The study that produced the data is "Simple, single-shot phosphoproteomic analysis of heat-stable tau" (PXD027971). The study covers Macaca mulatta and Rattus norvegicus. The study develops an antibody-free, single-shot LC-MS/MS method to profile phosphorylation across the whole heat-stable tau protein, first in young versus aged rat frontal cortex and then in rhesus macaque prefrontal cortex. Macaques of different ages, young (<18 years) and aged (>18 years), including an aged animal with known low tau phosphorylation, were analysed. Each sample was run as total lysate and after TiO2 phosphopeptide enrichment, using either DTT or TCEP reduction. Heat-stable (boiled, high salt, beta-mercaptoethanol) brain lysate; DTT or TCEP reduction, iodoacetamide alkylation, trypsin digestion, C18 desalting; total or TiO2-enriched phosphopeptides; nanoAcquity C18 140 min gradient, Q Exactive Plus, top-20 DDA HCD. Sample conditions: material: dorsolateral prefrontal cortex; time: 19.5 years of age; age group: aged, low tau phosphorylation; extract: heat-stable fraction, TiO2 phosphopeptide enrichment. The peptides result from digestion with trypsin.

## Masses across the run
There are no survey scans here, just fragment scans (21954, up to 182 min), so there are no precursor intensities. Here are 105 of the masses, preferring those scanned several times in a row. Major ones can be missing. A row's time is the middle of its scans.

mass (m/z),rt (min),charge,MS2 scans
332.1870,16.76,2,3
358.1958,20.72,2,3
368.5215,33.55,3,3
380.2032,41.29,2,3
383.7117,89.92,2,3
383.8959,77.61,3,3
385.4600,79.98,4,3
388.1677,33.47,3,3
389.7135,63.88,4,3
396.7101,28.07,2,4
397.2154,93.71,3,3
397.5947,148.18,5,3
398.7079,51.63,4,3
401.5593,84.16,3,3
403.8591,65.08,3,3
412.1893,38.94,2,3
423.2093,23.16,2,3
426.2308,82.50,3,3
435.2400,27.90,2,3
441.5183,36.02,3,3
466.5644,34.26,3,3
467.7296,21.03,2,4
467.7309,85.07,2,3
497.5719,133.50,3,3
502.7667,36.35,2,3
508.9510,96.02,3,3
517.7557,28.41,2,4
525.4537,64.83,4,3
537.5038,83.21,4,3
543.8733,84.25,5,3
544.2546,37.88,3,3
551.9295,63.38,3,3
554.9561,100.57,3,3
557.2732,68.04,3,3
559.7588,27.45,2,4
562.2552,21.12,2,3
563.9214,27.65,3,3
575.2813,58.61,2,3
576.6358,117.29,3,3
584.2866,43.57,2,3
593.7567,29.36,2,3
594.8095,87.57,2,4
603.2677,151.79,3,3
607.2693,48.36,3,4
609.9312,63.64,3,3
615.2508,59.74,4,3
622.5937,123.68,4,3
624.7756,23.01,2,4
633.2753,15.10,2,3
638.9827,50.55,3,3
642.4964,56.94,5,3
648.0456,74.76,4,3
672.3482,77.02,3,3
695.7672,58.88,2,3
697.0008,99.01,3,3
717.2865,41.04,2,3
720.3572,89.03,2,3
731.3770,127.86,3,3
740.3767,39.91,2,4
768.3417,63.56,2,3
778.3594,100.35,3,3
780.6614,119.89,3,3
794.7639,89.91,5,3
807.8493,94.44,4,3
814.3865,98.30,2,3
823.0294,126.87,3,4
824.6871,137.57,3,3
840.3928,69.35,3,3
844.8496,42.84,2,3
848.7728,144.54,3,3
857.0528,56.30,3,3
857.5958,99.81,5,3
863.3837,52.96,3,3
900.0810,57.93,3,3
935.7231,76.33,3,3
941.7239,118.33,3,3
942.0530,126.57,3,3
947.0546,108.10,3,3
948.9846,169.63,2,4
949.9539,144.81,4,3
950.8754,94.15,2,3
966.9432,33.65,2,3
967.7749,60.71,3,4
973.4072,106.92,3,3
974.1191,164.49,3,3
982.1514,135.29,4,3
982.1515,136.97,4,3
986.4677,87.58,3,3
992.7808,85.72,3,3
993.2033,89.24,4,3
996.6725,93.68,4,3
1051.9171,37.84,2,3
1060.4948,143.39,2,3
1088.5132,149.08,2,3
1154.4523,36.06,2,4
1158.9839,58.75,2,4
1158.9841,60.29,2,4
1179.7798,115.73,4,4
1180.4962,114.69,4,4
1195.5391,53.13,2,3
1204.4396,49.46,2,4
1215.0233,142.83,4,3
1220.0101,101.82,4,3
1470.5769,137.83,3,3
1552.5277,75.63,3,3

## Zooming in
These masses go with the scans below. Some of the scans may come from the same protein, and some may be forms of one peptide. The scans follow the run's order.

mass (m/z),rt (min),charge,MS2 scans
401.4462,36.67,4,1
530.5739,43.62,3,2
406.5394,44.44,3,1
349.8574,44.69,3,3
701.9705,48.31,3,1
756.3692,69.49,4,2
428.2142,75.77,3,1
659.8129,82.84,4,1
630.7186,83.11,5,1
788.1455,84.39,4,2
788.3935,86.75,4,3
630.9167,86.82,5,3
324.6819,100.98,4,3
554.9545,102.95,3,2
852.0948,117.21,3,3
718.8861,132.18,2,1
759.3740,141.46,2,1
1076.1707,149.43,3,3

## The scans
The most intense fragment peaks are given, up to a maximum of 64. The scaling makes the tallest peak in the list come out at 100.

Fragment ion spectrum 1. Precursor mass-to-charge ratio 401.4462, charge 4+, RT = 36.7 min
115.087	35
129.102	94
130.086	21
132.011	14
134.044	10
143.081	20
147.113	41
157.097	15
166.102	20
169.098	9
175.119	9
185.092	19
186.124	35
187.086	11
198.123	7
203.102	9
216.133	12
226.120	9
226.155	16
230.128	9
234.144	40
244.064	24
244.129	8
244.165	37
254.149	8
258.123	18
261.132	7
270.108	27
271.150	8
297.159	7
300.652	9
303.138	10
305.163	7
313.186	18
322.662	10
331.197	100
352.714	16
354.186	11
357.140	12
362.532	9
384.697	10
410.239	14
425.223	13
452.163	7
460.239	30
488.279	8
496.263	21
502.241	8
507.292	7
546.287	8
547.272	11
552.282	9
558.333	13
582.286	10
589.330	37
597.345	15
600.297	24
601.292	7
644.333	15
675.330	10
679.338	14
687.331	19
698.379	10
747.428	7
Assignments: 115.087 a2 | 129.102 y1-H2O | 130.086 y1-NH3 | 143.081 b2 | 147.113 y1 | 157.097 y3-H2O++ | 166.102 y3++ | 216.133 y2-H2O | 234.144 y2 | 270.108 int(PGD) | 297.159 b6-H3PO4++ | 300.652 y6++ | 313.186 y3-H2O | 331.197 y3 | 357.140 int(SPGD) | 410.239 int(PPKS) | 452.163 int(NRT[Phospho]) | 496.263 b5-H3PO4 | 502.241 b9++ | 507.292 int(PPKSP) | 582.286 y6-H2O | 600.297 y6 | 687.331 y7
Best candidate: AANRT[Phospho]PPKSPGDPSK - 0.98
From: Tubulin polymerization-promoting protein (TPPP, F6YD17)

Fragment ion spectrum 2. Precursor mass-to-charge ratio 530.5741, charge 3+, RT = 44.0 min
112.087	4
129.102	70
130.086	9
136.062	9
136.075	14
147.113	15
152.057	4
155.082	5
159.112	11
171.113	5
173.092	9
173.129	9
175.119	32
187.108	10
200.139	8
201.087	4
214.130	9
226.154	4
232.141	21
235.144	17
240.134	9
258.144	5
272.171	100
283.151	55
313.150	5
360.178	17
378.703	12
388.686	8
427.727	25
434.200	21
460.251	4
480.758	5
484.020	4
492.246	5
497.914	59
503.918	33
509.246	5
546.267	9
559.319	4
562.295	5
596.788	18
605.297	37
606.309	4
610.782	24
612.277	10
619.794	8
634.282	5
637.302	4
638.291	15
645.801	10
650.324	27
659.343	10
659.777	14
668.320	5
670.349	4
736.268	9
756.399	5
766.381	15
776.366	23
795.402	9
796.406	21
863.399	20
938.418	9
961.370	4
Assignments: 112.087 immonium R-NH3 | 173.092 int(EA-CO) | 175.119 y1 | 201.087 int(EA) | 214.130 b2 | 272.171 y2 | 283.151 b3-H3PO4 | 427.727 y7++ | 492.246 y8++ | 497.914 precursor-H3PO4+++ | 509.246 b5-H3PO4 | 546.267 b10-H3PO4++ | 596.788 y10-NH3++ | 605.297 y10++ | 610.782 b11-H3PO4++ | 638.291 b6-H3PO4 | 659.777 b11++ | 668.320 y12-H3PO4++ | 736.268 b6 | 766.381 y6-NH3
Best candidate: RGS[Phospho]PEEAPEREPR - 0.99
From: Voltage-dependent N-type calcium channel subunit alpha (CACNA1B, F7HMC6)

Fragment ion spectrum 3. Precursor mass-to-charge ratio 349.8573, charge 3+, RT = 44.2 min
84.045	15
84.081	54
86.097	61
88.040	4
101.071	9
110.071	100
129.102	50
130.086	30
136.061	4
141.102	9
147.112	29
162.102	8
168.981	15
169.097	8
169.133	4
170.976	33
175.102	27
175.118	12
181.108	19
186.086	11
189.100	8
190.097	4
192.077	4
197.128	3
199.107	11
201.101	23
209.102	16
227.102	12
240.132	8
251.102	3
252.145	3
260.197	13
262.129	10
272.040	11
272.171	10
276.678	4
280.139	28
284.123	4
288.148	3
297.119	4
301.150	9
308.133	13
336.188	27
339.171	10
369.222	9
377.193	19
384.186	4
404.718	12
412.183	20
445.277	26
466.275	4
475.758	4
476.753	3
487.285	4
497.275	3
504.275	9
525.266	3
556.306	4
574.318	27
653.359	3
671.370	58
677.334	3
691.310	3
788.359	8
Assignments: 84.045 immonium E-H2O | 84.081 immonium K-NH3 | 86.097 immonium L/I | 101.071 immonium Q | 110.071 immonium H | 129.102 y1-H2O | 130.086 y1-NH3 | 141.102 a2 | 147.112 y1 | 169.097 b2 | 181.108 int(AH-CO) | 186.086 int(GQ) | 189.100 b4++ | 199.107 int(PE-CO) | 209.102 int(AH) | 227.102 int(PE) | 240.132 b3 | 260.197 y2 | 280.139 int(AAH) | 284.123 int(PEG) | 336.188 y6++ | 377.193 b4 | 404.718 y7++ | 412.183 int(PEGQ) | 445.277 y4 | 475.758 y9++ | 525.266 int(PEGQL) | 556.306 y5-H2O | 574.318 y5 | 653.359 y6-H2O | 671.370 y6 | 788.359 b8
Best candidate: PAAHPEGQLK - 0.99
From: Nucleobindin-1 (NUCB1, F6ZVE3)

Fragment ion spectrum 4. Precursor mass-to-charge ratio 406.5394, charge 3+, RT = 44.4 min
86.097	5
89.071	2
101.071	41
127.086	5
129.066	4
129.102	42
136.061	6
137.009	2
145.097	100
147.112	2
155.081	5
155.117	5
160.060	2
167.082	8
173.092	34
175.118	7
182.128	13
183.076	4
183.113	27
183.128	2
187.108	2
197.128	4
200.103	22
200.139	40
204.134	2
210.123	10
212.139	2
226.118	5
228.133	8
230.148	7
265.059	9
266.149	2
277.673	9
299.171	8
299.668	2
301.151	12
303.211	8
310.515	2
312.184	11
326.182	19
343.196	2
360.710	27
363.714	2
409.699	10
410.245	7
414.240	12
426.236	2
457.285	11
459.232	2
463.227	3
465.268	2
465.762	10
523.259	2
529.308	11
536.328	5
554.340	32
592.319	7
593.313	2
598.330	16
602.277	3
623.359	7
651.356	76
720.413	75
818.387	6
Assignments: 101.071 immonium Q | 129.102 y1-H2O | 145.097 a2 | 147.112 y1 | 155.081 b2-H2O | 173.092 b2 | 187.108 y2-NH3 | 197.128 int(VP) | 200.103 int(AQ) | 200.139 int(QV-CO) | 204.134 y2 | 228.133 int(QV) | 265.059 int(PS[Phospho]) | 277.673 y5++ | 299.171 int(AQV) | 301.151 b3 | 312.184 y6-H3PO4++ | 360.710 y7-H3PO4++ | 409.699 y7++ | 410.245 y8-H3PO4++ | 457.285 y4 | 459.232 y8++ | 523.259 y9++ | 554.340 y5 | 623.359 y6-H3PO4 | 720.413 y7-H3PO4 | 818.387 y7
Best candidate: TAQVPS[Phospho]PPRGK - 0.99
From: Apoptotic chromatin condensation inducer in the nucleus (ACIN1, A0A1D5QZ94)

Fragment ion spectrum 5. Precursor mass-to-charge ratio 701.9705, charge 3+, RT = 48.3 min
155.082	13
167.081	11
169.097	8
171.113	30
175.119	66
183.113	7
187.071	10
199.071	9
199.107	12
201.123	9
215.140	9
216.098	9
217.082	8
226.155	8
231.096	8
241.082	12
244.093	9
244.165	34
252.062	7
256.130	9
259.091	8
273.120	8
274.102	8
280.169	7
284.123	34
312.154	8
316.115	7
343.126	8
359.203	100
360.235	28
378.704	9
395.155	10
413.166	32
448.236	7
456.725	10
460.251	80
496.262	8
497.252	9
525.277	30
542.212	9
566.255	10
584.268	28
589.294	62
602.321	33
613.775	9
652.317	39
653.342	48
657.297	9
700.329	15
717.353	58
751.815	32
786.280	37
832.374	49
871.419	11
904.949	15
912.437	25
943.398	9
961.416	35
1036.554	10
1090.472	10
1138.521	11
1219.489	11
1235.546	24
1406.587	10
Assignments: 155.082 int(PG) | 171.113 int(TP-CO) | 175.119 y1 | 183.113 b2-H2O | 187.071 int(EG) | 199.071 int(SE-H2O) | 199.107 int(TP) | 201.123 b2 | 216.098 int(SQ) | 217.082 int(SE) | 231.096 int(ET) | 241.082 int(EE-H2O) | 244.093 int(DQ) | 259.091 int(EE) | 273.120 int(GSQ) | 274.102 int(SEG) | 284.123 int(PGE) | 312.154 b3-H2O | 316.115 int(GEE) | 359.203 y3 | 413.166 int(PGEE) | 460.251 y4 | 542.212 int(PGEEE) | 584.268 b6-H2O | 589.294 y5 | 700.329 y6-NH3 | 717.353 y6 | 751.815 y13++ | 832.374 y7 | 961.416 y8 | 1090.472 y9
Best candidate: LSEGSQPGEEEEDQETPSR - 0.99
From: Apoptotic chromatin condensation inducer in the nucleus (ACIN1, A0A1D5QZ94)

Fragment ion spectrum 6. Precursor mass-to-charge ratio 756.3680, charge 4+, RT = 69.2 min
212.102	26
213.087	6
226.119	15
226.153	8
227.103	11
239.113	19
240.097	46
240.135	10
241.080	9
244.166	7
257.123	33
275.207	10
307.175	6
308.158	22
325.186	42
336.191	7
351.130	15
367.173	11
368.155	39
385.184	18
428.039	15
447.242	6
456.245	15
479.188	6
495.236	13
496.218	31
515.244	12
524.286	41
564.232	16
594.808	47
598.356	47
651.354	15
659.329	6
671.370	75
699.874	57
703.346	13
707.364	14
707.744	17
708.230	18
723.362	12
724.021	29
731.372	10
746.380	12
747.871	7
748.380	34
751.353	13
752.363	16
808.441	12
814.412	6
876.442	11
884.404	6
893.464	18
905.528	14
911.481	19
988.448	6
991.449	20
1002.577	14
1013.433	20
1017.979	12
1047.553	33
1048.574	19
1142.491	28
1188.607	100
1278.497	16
Assignments: 239.113 b2-H2O | 240.097 b2-NH3 | 240.135 int(PAA) | 257.123 b2 | 336.191 y6++ | 367.173 b3-H2O | 368.155 b3-NH3 | 385.184 b3 | 495.236 b4-H2O | 496.218 b4-NH3 | 524.286 y10++ | 671.370 y6 | 751.353 b6-H2O | 752.363 b6-H2O 13C | 808.441 y7 | 1047.553 y10
Best candidate: QQQQQQQQQQQQGHKDPAAHPEGQLK as its M+1 isotope - 0.15; alternatively QQQQQQQ[Deamidated]QQQQQGHKDPAAHPEGQLK - 0.10; alternatively QQQQQQQQ[Deamidated]QQQQGHKDPAAHPEGQLK - 0.05; alternatively QQQQQQQQQ[Deamidated]QQQGHKDPAAHPEGQLK - 0.05
From: Nucleobindin-1 (NUCB1, F6ZVE3), if the peptide is right

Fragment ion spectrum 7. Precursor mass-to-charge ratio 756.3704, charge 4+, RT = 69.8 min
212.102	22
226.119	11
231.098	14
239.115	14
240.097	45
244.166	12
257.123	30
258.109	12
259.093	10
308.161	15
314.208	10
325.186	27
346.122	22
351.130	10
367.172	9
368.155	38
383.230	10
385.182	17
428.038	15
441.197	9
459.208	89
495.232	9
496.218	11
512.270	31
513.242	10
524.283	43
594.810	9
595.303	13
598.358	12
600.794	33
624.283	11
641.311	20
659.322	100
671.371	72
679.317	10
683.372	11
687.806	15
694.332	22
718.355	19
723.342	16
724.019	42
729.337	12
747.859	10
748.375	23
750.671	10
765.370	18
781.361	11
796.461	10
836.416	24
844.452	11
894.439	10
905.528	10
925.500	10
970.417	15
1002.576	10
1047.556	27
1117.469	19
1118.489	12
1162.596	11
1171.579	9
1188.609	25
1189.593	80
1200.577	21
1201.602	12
Assignments: 239.115 b2-H2O | 240.097 b2-NH3 | 257.123 b2 | 367.172 b3-H2O | 368.155 b3-NH3 | 385.182 b3 | 495.232 b4-H2O | 496.218 b4-NH3 | 513.242 b4 | 524.283 y10++ | 671.371 y6 | 1047.556 y10 | 1162.596 y11
Best candidate: QQQQQQQQQQQQGHKDPAAHPEGQLK as its M+1 isotope - 0.65
From: Nucleobindin-1 (NUCB1, F6ZVE3), if the peptide is right

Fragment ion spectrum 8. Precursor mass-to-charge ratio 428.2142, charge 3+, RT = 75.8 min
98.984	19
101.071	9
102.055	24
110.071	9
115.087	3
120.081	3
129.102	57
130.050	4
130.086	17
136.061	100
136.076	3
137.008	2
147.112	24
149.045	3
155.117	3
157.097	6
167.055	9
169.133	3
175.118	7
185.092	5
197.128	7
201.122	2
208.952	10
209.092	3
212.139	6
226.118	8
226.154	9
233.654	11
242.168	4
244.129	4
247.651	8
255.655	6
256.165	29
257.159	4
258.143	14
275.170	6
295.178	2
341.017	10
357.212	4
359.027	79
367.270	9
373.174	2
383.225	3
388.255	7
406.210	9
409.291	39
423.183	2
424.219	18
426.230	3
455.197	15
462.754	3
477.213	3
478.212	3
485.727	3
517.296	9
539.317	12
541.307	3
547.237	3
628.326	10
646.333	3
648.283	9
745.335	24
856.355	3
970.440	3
Assignments: 101.071 immonium Q | 102.055 immonium E | 129.102 y1-H2O | 130.086 y1-NH3 | 147.112 y1 | 226.118 b2-H2O | 244.129 b2 | 257.159 y2-H2O | 258.143 y2-NH3 | 275.170 y2 | 357.212 b3 | 388.255 y3 | 426.230 b4-H3PO4 | 455.197 y7-NH3++ | 517.296 y4 | 539.317 b5-H3PO4 | 628.326 y5-H2O | 646.333 y5
Best candidate: KDLS[Phospho]LEEIQK - 0.99
From: Stathmin (EGK_00403, G7MHQ3) (or a close relative)

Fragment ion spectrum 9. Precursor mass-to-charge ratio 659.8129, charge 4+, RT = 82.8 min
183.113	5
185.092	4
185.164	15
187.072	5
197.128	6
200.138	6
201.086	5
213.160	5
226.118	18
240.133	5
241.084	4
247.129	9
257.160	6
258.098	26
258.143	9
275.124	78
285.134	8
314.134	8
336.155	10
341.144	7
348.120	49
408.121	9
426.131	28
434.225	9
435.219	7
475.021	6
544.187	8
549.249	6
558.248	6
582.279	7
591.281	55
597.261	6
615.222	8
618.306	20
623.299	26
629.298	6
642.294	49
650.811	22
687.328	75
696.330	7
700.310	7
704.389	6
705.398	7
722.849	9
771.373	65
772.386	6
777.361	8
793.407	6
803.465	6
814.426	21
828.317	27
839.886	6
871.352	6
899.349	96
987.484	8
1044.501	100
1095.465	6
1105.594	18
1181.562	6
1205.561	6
Assignments: 226.118 int(PAG) | 240.133 int(APA) | 258.143 y2-H2O | 285.134 b2 | 314.134 int(PDT) | 341.144 int(PAGD) | 434.225 y4 | 544.187 int(PDTDD) | 549.249 y5 | 615.222 int(PDTDDA) | 687.328 y13++ | 722.849 y14++ | 771.373 y15++ | 777.361 y7 | 828.317 b7 | 871.352 a8 | 899.349 b8 | 1095.465 b10 | 1205.561 y11
Best candidate: FHPDTDDAPVPAPAGDQKEVDASEK - 0.90
From: Nucleobindin-1 (NUCB1, F6ZVE3)

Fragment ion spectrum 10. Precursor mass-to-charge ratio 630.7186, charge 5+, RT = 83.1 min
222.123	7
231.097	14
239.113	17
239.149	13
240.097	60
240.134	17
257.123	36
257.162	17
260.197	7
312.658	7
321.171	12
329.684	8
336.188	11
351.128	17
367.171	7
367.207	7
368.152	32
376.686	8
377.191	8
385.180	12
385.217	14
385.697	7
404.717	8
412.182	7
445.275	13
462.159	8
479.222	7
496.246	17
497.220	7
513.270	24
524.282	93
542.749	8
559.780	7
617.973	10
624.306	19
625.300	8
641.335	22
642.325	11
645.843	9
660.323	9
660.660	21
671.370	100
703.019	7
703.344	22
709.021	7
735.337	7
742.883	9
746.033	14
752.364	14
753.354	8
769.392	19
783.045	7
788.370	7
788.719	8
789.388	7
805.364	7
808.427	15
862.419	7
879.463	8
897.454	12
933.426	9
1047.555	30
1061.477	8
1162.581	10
Compared with scan 3, this peptide measures about 2102.01 Da heavier. Recurring here: that scan's y2, y4, y6, y6++ and y7++.
Assignments: 239.149 b2-H2O | 240.134 b2-NH3 | 257.123 int(QQ) | 257.162 b2 | 260.197 y2 | 312.658 b5-NH3++ | 321.171 b5++ | 336.188 y6++ | 367.207 b3-H2O | 376.686 b6-NH3++ | 377.191 int(PAAH) | 385.180 int(QQQ) | 385.217 b3 | 404.717 y7++ | 412.182 int(PEGQ) | 445.275 y4 | 496.246 b4-NH3 | 524.282 y10++ | 624.306 b5-NH3 | 641.335 b5 | 645.843 y12++ | 671.370 y6 | 709.021 y19+++ | 742.883 y14++ | 752.364 b6-NH3 | 769.392 b6 | 808.427 y7 | 862.419 y16-NH3++ | 879.463 y8 | 897.454 b7 | 1047.555 y10 | 1162.581 y11
Best candidate: KQQQQQQQQQQQQGHKDPAAHPEGQLK - 0.99
From: Nucleobindin-1 (NUCB1, F6ZVE3)

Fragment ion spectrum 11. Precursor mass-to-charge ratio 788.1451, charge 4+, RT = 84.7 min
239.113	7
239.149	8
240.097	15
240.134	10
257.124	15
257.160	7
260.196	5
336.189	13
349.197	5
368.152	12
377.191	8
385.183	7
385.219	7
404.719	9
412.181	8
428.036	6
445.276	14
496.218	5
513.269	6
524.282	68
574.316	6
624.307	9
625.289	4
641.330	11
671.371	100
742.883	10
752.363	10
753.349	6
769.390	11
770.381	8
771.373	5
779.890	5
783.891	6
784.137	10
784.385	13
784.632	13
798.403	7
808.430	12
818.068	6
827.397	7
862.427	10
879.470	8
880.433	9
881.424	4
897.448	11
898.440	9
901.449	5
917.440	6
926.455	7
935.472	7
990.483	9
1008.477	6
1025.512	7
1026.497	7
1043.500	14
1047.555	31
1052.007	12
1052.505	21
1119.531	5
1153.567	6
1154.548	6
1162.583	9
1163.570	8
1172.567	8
The same neutral mass as scan 10, at another charge, but 2 min later. Shared peaks include that scan's y6++, y7, y7++, y8, y10, y10++, y11 and y14++.
Assignments: 239.149 b2-H2O | 240.134 b2-NH3 | 257.124 int(QQ) | 257.160 b2 | 260.196 y2 | 336.189 y6++ | 377.191 int(PAAH) | 385.183 int(QQQ) | 385.219 b3 | 404.719 y7++ | 412.181 int(PEGQ) | 445.276 y4 | 524.282 y10++ | 574.316 y5 | 624.307 b5-NH3 | 641.330 b5 | 671.371 y6 | 742.883 y14++ | 752.363 b6-NH3 | 769.390 b6 | 783.891 precursor-NH3++++ | 784.137 precursor-NH3++++ 13C | 784.385 precursor-NH3++++ 13C2 | 784.632 precursor-NH3++++ 13C3 | 798.403 y15-NH3++ | 808.430 y7 | 879.470 y8 | 880.433 b7-NH3 | 897.448 b7 | 926.455 y17-NH3++ | 990.483 y18-NH3++ | 1008.477 b8-NH3 | 1025.512 b8 | 1043.500 b17-NH3++ | 1047.555 y10 | 1052.007 b17++ | 1052.505 b17++ 13C | 1153.567 b9 | 1162.583 y11
Best candidate: KQQQQQQQQQQQQGHKDPAAHPEGQLK - 0.99
From: Nucleobindin-1 (NUCB1, F6ZVE3)

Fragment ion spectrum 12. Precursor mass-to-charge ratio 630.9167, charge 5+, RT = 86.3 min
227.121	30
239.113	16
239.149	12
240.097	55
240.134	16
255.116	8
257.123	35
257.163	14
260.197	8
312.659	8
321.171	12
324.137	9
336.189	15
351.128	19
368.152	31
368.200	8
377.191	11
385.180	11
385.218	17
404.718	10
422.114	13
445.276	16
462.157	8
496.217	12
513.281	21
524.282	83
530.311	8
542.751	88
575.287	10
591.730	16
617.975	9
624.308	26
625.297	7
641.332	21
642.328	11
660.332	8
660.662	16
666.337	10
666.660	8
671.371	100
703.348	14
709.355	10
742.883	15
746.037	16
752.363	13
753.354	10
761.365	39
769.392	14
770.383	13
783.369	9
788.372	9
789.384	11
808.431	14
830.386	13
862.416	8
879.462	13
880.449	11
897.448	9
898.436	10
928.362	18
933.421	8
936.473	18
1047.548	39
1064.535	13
Assignments: 239.149 b2-H2O | 240.134 b2-NH3 | 257.123 int(QQ) | 257.163 b2 | 260.197 y2 | 312.659 b5-NH3++ | 321.171 b5++ | 336.189 y6++ | 377.191 int(PAAH) | 385.180 int(QQQ) | 385.218 b3 | 404.718 y7++ | 445.276 y4 | 513.281 b4 | 524.282 y10++ | 624.308 b5-NH3 | 641.332 b5 | 666.337 y18+++ | 671.371 y6 | 742.883 y14++ | 752.363 b6-NH3 | 769.392 b6 | 808.431 y7 | 862.416 y16-NH3++ | 879.462 y8 | 897.448 b7 | 1047.548 y10
Best candidate: KQQQQQQQQQQQQGHKDPAAHPEGQLK as its M+1 isotope - 0.55; alternatively KQQQQQQQQ[Deamidated]QQQQGHKDPAAHPEGQLK - 0.05; alternatively KQQQQQQQQQ[Deamidated]QQQGHKDPAAHPEGQLK - 0.05
From: Nucleobindin-1 (NUCB1, F6ZVE3), if the peptide is right

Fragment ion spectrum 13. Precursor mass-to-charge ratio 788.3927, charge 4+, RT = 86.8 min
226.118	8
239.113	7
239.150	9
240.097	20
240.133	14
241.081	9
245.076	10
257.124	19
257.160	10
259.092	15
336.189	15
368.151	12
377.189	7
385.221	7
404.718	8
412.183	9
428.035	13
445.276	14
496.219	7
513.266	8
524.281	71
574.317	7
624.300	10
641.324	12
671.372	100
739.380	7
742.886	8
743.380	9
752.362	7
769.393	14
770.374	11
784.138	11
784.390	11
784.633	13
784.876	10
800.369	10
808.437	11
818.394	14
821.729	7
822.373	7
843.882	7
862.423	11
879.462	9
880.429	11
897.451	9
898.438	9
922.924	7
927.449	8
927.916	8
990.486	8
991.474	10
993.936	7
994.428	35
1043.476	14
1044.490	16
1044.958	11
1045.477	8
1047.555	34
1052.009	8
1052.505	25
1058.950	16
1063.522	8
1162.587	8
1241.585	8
Assignments: 239.150 b2-H2O | 240.133 b2-NH3 | 257.124 int(QQ) | 257.160 b2 | 336.189 y6++ | 385.221 b3 | 404.718 y7++ | 412.183 int(PEGQ) | 445.276 y4 | 513.266 b8++ | 524.281 y10++ | 574.317 y5 | 671.372 y6 | 742.886 y14++ | 752.362 b6-NH3 | 769.393 b6 | 808.437 y7 | 862.423 y16-NH3++ | 879.462 y8 | 880.429 b7-NH3 | 897.451 b7 | 990.486 y18-NH3++ | 1047.555 y10 | 1052.009 b17++ | 1052.505 b17++ 13C | 1162.587 y11
Best candidate: KQQQQQQQQQQQQGHKDPAAHPEGQLK as its M+1 isotope - 0.20; alternatively KQQQQQQQQQ[Deamidated]QQQGHKDPAAHPEGQLK - 0.15; alternatively KQQQQQQQQQQ[Deamidated]QQGHKDPAAHPEGQLK - 0.15; alternatively KQQQQQQQQ[Deamidated]QQQQGHKDPAAHPEGQLK - 0.15
From: Nucleobindin-1 (NUCB1, F6ZVE3), if the peptide is right

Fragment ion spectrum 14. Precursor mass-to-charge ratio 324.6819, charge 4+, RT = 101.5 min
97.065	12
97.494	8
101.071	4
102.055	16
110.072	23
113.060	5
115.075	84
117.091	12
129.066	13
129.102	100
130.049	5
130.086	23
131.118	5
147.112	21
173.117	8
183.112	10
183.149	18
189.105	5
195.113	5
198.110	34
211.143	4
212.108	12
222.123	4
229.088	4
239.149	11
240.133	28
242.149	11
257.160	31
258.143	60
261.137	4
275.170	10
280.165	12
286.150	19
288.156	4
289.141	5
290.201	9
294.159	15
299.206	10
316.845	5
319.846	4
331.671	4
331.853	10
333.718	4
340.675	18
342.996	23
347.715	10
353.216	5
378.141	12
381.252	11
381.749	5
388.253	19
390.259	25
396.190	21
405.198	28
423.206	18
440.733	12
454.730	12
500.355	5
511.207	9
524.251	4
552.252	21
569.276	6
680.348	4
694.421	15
Assignments: 101.071 immonium Q | 102.055 immonium E | 110.072 immonium H | 129.102 y1-H2O | 130.086 y1-NH3 | 147.112 y1 | 212.108 b3++ | 257.160 y2-H2O | 258.143 y2-NH3 | 275.170 y2 | 286.150 b2 | 331.671 b5-H2O++ | 340.675 b5++ | 388.253 y3 | 396.190 b6-H2O++ | 405.198 b6++ | 423.206 b3 | 454.730 b7++ | 524.251 a4 | 552.252 b4 | 680.348 b5
Best candidate: REHEKEVLQK - 0.99
From: Stathmin (EGK_00403, G7MHQ3)

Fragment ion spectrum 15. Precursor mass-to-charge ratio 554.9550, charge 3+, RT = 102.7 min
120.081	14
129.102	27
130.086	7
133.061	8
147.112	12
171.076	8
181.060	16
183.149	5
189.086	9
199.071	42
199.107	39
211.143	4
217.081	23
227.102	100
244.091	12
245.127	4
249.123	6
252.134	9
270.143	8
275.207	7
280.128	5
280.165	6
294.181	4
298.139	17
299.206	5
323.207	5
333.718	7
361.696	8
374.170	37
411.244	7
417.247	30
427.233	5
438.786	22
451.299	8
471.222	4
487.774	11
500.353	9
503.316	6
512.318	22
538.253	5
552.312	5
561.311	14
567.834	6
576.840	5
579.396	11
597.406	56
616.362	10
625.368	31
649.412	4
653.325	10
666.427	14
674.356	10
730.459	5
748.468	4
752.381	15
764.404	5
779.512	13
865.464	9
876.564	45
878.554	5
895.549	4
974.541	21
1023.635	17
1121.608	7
Assignments: 120.081 immonium F | 129.102 y1-H2O | 130.086 y1-NH3 | 147.112 y1 | 183.149 int(PL-CO) | 189.086 a2 | 199.071 b2-H2O | 199.107 int(PE-CO) | 211.143 int(PL) | 217.081 b2 | 227.102 int(PE) | 245.127 int(FP) | 275.207 y2 | 298.139 b3-H2O | 299.206 y5++ | 323.207 int(PPK) | 333.718 y6-H3PO4++ | 374.170 int(PEF) | 438.786 y8-H3PO4++ | 451.299 int(PPKK) | 471.222 int(PEFP) | 487.774 y8++ | 500.353 y4 | 512.318 y9-H3PO4++ | 561.311 y9++ | 576.840 y10-H3PO4++ | 597.406 y5 | 625.368 y11-H3PO4++ | 666.427 y6-H3PO4 | 674.356 y11++ | 764.404 y6 | 779.512 y7-H3PO4 | 876.564 y8-H3PO4 | 974.541 y8 | 1023.635 y9-H3PO4 | 1121.608 y9
Best candidate: ESVPEFPLS[Phospho]PPKKK - 0.99
From: Stathmin (EGK_00403, G7MHQ3)

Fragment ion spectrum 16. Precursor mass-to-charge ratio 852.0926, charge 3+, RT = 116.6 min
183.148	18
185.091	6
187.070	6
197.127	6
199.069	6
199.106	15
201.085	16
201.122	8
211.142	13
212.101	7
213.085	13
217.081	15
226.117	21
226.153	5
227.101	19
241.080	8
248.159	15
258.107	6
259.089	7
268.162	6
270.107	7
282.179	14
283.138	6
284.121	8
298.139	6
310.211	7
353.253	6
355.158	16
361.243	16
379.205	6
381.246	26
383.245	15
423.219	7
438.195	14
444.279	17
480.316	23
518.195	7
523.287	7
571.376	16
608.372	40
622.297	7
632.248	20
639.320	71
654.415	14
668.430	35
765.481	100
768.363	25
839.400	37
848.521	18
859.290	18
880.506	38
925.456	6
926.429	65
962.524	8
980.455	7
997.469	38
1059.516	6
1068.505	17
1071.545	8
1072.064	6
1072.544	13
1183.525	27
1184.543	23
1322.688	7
Assignments: 248.159 y2 | 282.179 b3 | 310.211 int(PLV) | 353.253 a4 | 355.158 int(QPE) | 361.243 y3 | 381.246 b4 | 383.245 y7++ | 480.316 b5 | 571.376 y5 | 608.372 b6 | 668.430 y6 | 765.481 y7 | 848.521 y8-H3PO4 | 962.524 b9
Best candidate: APLVVQPEQTASEEET[Phospho]PPPLLTK - 0.90; alternatively APLVVQPEQTAS[Phospho]EEETPPPLLTK - 0.05
From: Apoptotic chromatin condensation inducer in the nucleus (ACIN1, A0A1D5QZ94)

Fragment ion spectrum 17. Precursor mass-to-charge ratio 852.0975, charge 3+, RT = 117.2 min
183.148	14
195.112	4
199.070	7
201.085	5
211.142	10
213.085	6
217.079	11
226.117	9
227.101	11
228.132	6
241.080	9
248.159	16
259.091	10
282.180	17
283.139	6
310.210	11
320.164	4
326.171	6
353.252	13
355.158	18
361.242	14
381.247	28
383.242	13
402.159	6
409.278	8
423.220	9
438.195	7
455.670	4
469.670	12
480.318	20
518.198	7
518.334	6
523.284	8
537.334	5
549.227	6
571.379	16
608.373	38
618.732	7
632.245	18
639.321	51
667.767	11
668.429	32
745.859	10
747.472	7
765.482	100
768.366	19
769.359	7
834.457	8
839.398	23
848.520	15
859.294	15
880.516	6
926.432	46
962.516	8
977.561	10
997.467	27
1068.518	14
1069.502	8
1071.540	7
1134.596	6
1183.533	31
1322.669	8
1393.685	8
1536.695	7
Same precursor as scan 16. Recurring here: scan 16's b6, b9, y2, y3, y5, y6, y7 and y7++.
Assignments: 248.159 y2 | 282.180 b3 | 310.210 int(PLV) | 353.252 a4 | 355.158 int(QPE) | 361.242 y3 | 381.247 b4 | 383.242 y7++ | 409.278 int(PLVV) | 480.318 b5 | 518.334 int(PPPLL) | 537.334 int(PLVVQ) | 571.379 y5 | 608.373 b6 | 668.429 y6 | 747.472 y7-H2O | 765.482 y7 | 834.457 b8 | 848.520 y8-H3PO4 | 962.516 b9 | 977.561 y9-H3PO4 | 1134.596 b11 | 1322.669 y12-H3PO4
Best candidate: APLVVQPEQTASEEET[Phospho]PPPLLTK - 0.90; alternatively APLVVQPEQTAS[Phospho]EEETPPPLLTK - 0.05
From: Apoptotic chromatin condensation inducer in the nucleus (ACIN1, A0A1D5QZ94)

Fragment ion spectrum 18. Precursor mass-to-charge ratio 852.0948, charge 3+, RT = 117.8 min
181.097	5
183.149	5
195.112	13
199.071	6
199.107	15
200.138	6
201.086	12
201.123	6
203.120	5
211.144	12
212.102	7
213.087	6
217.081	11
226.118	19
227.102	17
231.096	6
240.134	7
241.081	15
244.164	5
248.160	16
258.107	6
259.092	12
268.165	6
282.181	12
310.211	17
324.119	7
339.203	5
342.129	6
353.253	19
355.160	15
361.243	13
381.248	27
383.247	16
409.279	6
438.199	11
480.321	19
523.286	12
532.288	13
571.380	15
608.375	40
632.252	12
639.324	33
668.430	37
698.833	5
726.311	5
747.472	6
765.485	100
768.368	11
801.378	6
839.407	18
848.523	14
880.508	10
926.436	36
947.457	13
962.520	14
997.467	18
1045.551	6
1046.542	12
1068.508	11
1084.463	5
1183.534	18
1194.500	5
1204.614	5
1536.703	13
Same precursor as scan 16. The peaks in common include scan 16's b6, b9, y2, y3, y5, y6, y7 and y7++.
Assignments: 248.160 y2 | 282.181 b3 | 310.211 int(PLV) | 353.253 a4 | 355.160 int(QPE) | 361.243 y3 | 381.248 b4 | 383.247 y7++ | 409.279 int(PLVV) | 480.321 b5 | 571.380 y5 | 608.375 b6 | 668.430 y6 | 747.472 y7-H2O | 765.485 y7 | 848.523 y8-H3PO4 | 962.520 b9 | 1046.542 b10-NH3 | 1204.614 b12-NH3
Best candidate: APLVVQPEQTASEEET[Phospho]PPPLLTK - 0.90; alternatively APLVVQPEQTAS[Phospho]EEETPPPLLTK - 0.05
From: Apoptotic chromatin condensation inducer in the nucleus (ACIN1, A0A1D5QZ94)

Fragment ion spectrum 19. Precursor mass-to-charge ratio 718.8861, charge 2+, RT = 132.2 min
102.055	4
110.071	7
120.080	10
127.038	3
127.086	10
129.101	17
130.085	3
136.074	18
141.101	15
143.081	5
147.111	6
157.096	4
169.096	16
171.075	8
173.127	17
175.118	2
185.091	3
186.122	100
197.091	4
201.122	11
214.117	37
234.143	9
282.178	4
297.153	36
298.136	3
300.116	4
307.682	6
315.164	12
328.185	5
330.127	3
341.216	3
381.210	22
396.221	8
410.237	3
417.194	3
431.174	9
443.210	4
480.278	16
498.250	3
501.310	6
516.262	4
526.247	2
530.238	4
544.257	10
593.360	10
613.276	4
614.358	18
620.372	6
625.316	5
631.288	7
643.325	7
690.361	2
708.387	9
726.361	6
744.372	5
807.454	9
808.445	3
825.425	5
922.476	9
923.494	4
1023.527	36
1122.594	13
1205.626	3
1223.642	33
Assignments: 120.080 immonium F | 129.101 y1-H2O | 130.085 y1-NH3 | 147.111 y1 | 173.127 int(VT-CO) | 186.122 a2 | 197.091 b2-NH3 | 201.122 int(VT) | 214.117 b2 | 234.143 y2 | 297.153 b3-H2O | 298.136 b3-NH3 | 315.164 b3 | 328.185 int(VDI) | 330.127 int(DVD) | 381.210 y3 | 396.221 b4-H2O | 417.194 int(TVTD) | 431.174 int(TDVD) | 443.210 int(DVDI) | 480.278 y4 | 498.250 b5-NH3 | 593.360 y5 | 613.276 b6-NH3 | 708.387 y6 | 807.454 y7 | 922.476 y8 | 1023.527 y9 | 1122.594 y10 | 1205.626 y11-H2O | 1223.642 y11
Best candidate: NVTVTDVDIVFSK - 0.99
From: Tubulin polymerization-promoting protein (TPPP, F6YD17)

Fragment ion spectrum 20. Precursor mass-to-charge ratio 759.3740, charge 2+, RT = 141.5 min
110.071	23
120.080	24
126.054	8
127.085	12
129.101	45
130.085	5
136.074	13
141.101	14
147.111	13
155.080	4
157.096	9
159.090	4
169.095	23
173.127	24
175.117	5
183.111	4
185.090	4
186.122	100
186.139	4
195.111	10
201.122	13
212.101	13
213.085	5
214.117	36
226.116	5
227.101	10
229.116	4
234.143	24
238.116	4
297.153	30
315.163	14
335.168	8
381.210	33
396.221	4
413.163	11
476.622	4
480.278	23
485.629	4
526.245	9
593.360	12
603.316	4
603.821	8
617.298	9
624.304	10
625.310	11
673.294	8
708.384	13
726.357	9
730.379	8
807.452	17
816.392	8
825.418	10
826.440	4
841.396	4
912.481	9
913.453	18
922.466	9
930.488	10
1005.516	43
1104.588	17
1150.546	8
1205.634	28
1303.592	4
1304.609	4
Assignments: 120.080 immonium F | 129.101 y1-H2O | 130.085 y1-NH3 | 147.111 y1 | 173.127 int(VT-CO) | 183.111 int(VT-H2O) | 186.122 a2 | 201.122 int(VT) | 214.117 b2 | 229.116 int(DI) | 234.143 y2 | 297.153 b3-H2O | 315.163 b3 | 381.210 y3 | 396.221 b4-H2O | 480.278 y4 | 593.360 y5 | 603.316 y11-H3PO4++ | 603.821 y11-H3PO4++ 13C | 708.384 y6 | 807.452 y7 | 1005.516 y9-H3PO4 | 1104.588 y10-H3PO4 | 1205.634 y11-H3PO4
Best candidate: NVTVT[Phospho]DVDIVFSK as its M+1 isotope - 0.99
From: Tubulin polymerization-promoting protein (TPPP, F6YD17)

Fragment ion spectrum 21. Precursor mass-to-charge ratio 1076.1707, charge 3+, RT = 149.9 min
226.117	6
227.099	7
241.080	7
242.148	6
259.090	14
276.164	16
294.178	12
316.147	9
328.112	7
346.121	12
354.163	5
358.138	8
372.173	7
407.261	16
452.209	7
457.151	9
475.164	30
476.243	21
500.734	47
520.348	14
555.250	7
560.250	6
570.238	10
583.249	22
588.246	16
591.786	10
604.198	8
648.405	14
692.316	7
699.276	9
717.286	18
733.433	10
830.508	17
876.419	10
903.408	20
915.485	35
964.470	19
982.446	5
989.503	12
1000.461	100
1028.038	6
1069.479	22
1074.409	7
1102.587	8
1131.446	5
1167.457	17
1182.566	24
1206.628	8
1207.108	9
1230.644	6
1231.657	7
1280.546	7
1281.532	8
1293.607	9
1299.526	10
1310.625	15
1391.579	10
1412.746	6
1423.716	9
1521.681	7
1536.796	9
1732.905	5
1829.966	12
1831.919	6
Assignments: 226.117 int(GPA) | 227.099 int(EP) | 241.080 int(EE-H2O) | 242.148 int(IQ) | 259.090 int(EE) | 276.164 y2 | 294.178 int(PPV) | 328.112 b3-H2O | 346.121 b3 | 354.163 int(EEI-H2O) | 358.138 int(EPM) | 372.173 int(EEI) | 407.261 int(PPVL) | 452.209 y8++ | 457.151 b4-H2O | 475.164 b4 | 476.243 y4 | 500.734 y9++ | 520.348 int(PPVLI) | 560.250 a5 | 570.238 b5-H2O | 583.249 int(PMEGPA) | 588.246 b5 | 591.786 y11-H3PO4++ | 648.405 int(PPVLIQ) | 692.316 y6 | 699.276 b6-H2O | 717.286 b6 | 903.408 y8 | 915.485 y17-H3PO4++ | 964.470 y17++ | 982.446 y9-H2O | 1000.461 y9 | 1028.038 y20-H3PO4++ | 1069.479 y10-H3PO4 | 1131.446 b10 | 1167.457 y10 | 1182.566 y11-H3PO4 | 1280.546 y11 | 1299.526 b12 | 1310.625 y12-H3PO4 | 1391.579 y12-NH3 | 1423.716 y13-H3PO4 | 1521.681 y13 | 1536.796 y14-H3PO4 | 1732.905 y16-H3PO4 | 1829.966 y17-H3PO4
Best candidate: SEEEIEPMEGPAPPVLIQLS[Phospho]PPNTDAETR - 0.99
From: Apoptotic chromatin condensation inducer in the nucleus (ACIN1, A0A1D5QZ94)

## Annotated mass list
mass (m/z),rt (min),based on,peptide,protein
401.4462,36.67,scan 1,AANRT[Phospho]PPKSPGDPSK,TPPP
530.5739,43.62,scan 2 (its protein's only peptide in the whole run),RGS[Phospho]PEEAPEREPR,CACNA1B (rests on one peptide)
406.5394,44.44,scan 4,TAQVPS[Phospho]PPRGK,ACIN1
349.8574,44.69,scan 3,PAAHPEGQLK,NUCB1
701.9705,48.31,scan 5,LSEGSQPGEEEEDQETPSR,ACIN1
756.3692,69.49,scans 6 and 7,QQQQQQQQQQQQGHKDPAAHPEGQLK as its M+1 isotope (uncertain),"NUCB1, if the peptide is right"
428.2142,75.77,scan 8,KDLS[Phospho]LEEIQK,Stathmin (G7MHQ3) (or a close relative)
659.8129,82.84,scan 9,FHPDTDDAPVPAPAGDQKEVDASEK,NUCB1
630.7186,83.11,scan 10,KQQQQQQQQQQQQGHKDPAAHPEGQLK,NUCB1
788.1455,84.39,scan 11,KQQQQQQQQQQQQGHKDPAAHPEGQLK,NUCB1
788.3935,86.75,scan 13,KQQQQQQQQQQQQGHKDPAAHPEGQLK as its M+1 isotope (only a guess),"NUCB1, if the peptide is right"
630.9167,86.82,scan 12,KQQQQQQQQQQQQGHKDPAAHPEGQLK as its M+1 isotope (uncertain),"NUCB1, if the peptide is right"
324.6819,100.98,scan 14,REHEKEVLQK,Stathmin (G7MHQ3)
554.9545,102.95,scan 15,ESVPEFPLS[Phospho]PPKKK,Stathmin (G7MHQ3)
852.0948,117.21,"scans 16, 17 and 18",APLVVQPEQTASEEET[Phospho]PPPLLTK (site uncertain),ACIN1
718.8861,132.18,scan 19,NVTVTDVDIVFSK,TPPP
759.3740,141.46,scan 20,NVTVT[Phospho]DVDIVFSK as its M+1 isotope,TPPP
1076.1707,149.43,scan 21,SEEEIEPMEGPAPPVLIQLS[Phospho]PPNTDAETR,ACIN1

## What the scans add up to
- Scans 1, 19 and 20: 2 peptides of Tubulin polymerization-promoting protein (TPPP, F6YD17). These scans cover residues 10-24 and 90-102 of its 219 residues.
- Scans 3, 9, 10 and 11: 3 peptides of Nucleobindin-1 (NUCB1, F6ZVE3). These scans cover residues 400-451 of its 466 residues. Scans 6, 7, 12 and 13 may belong here too.
- Scans 4, 5, 16, 17, 18 and 21: 4 peptides of Apoptotic chromatin condensation inducer in the nucleus (ACIN1, A0A1D5QZ94). These scans cover residues 239-257, 398-420, 433-461 and 998-1008 of its 1340 residues.
- Scans 8, 14 and 15: 3 peptides of Stathmin (EGK_00403, G7MHQ3). These scans cover residues 29-51 and 75-84 of its 148 residues. 1 of the peptides could also come from a close relative.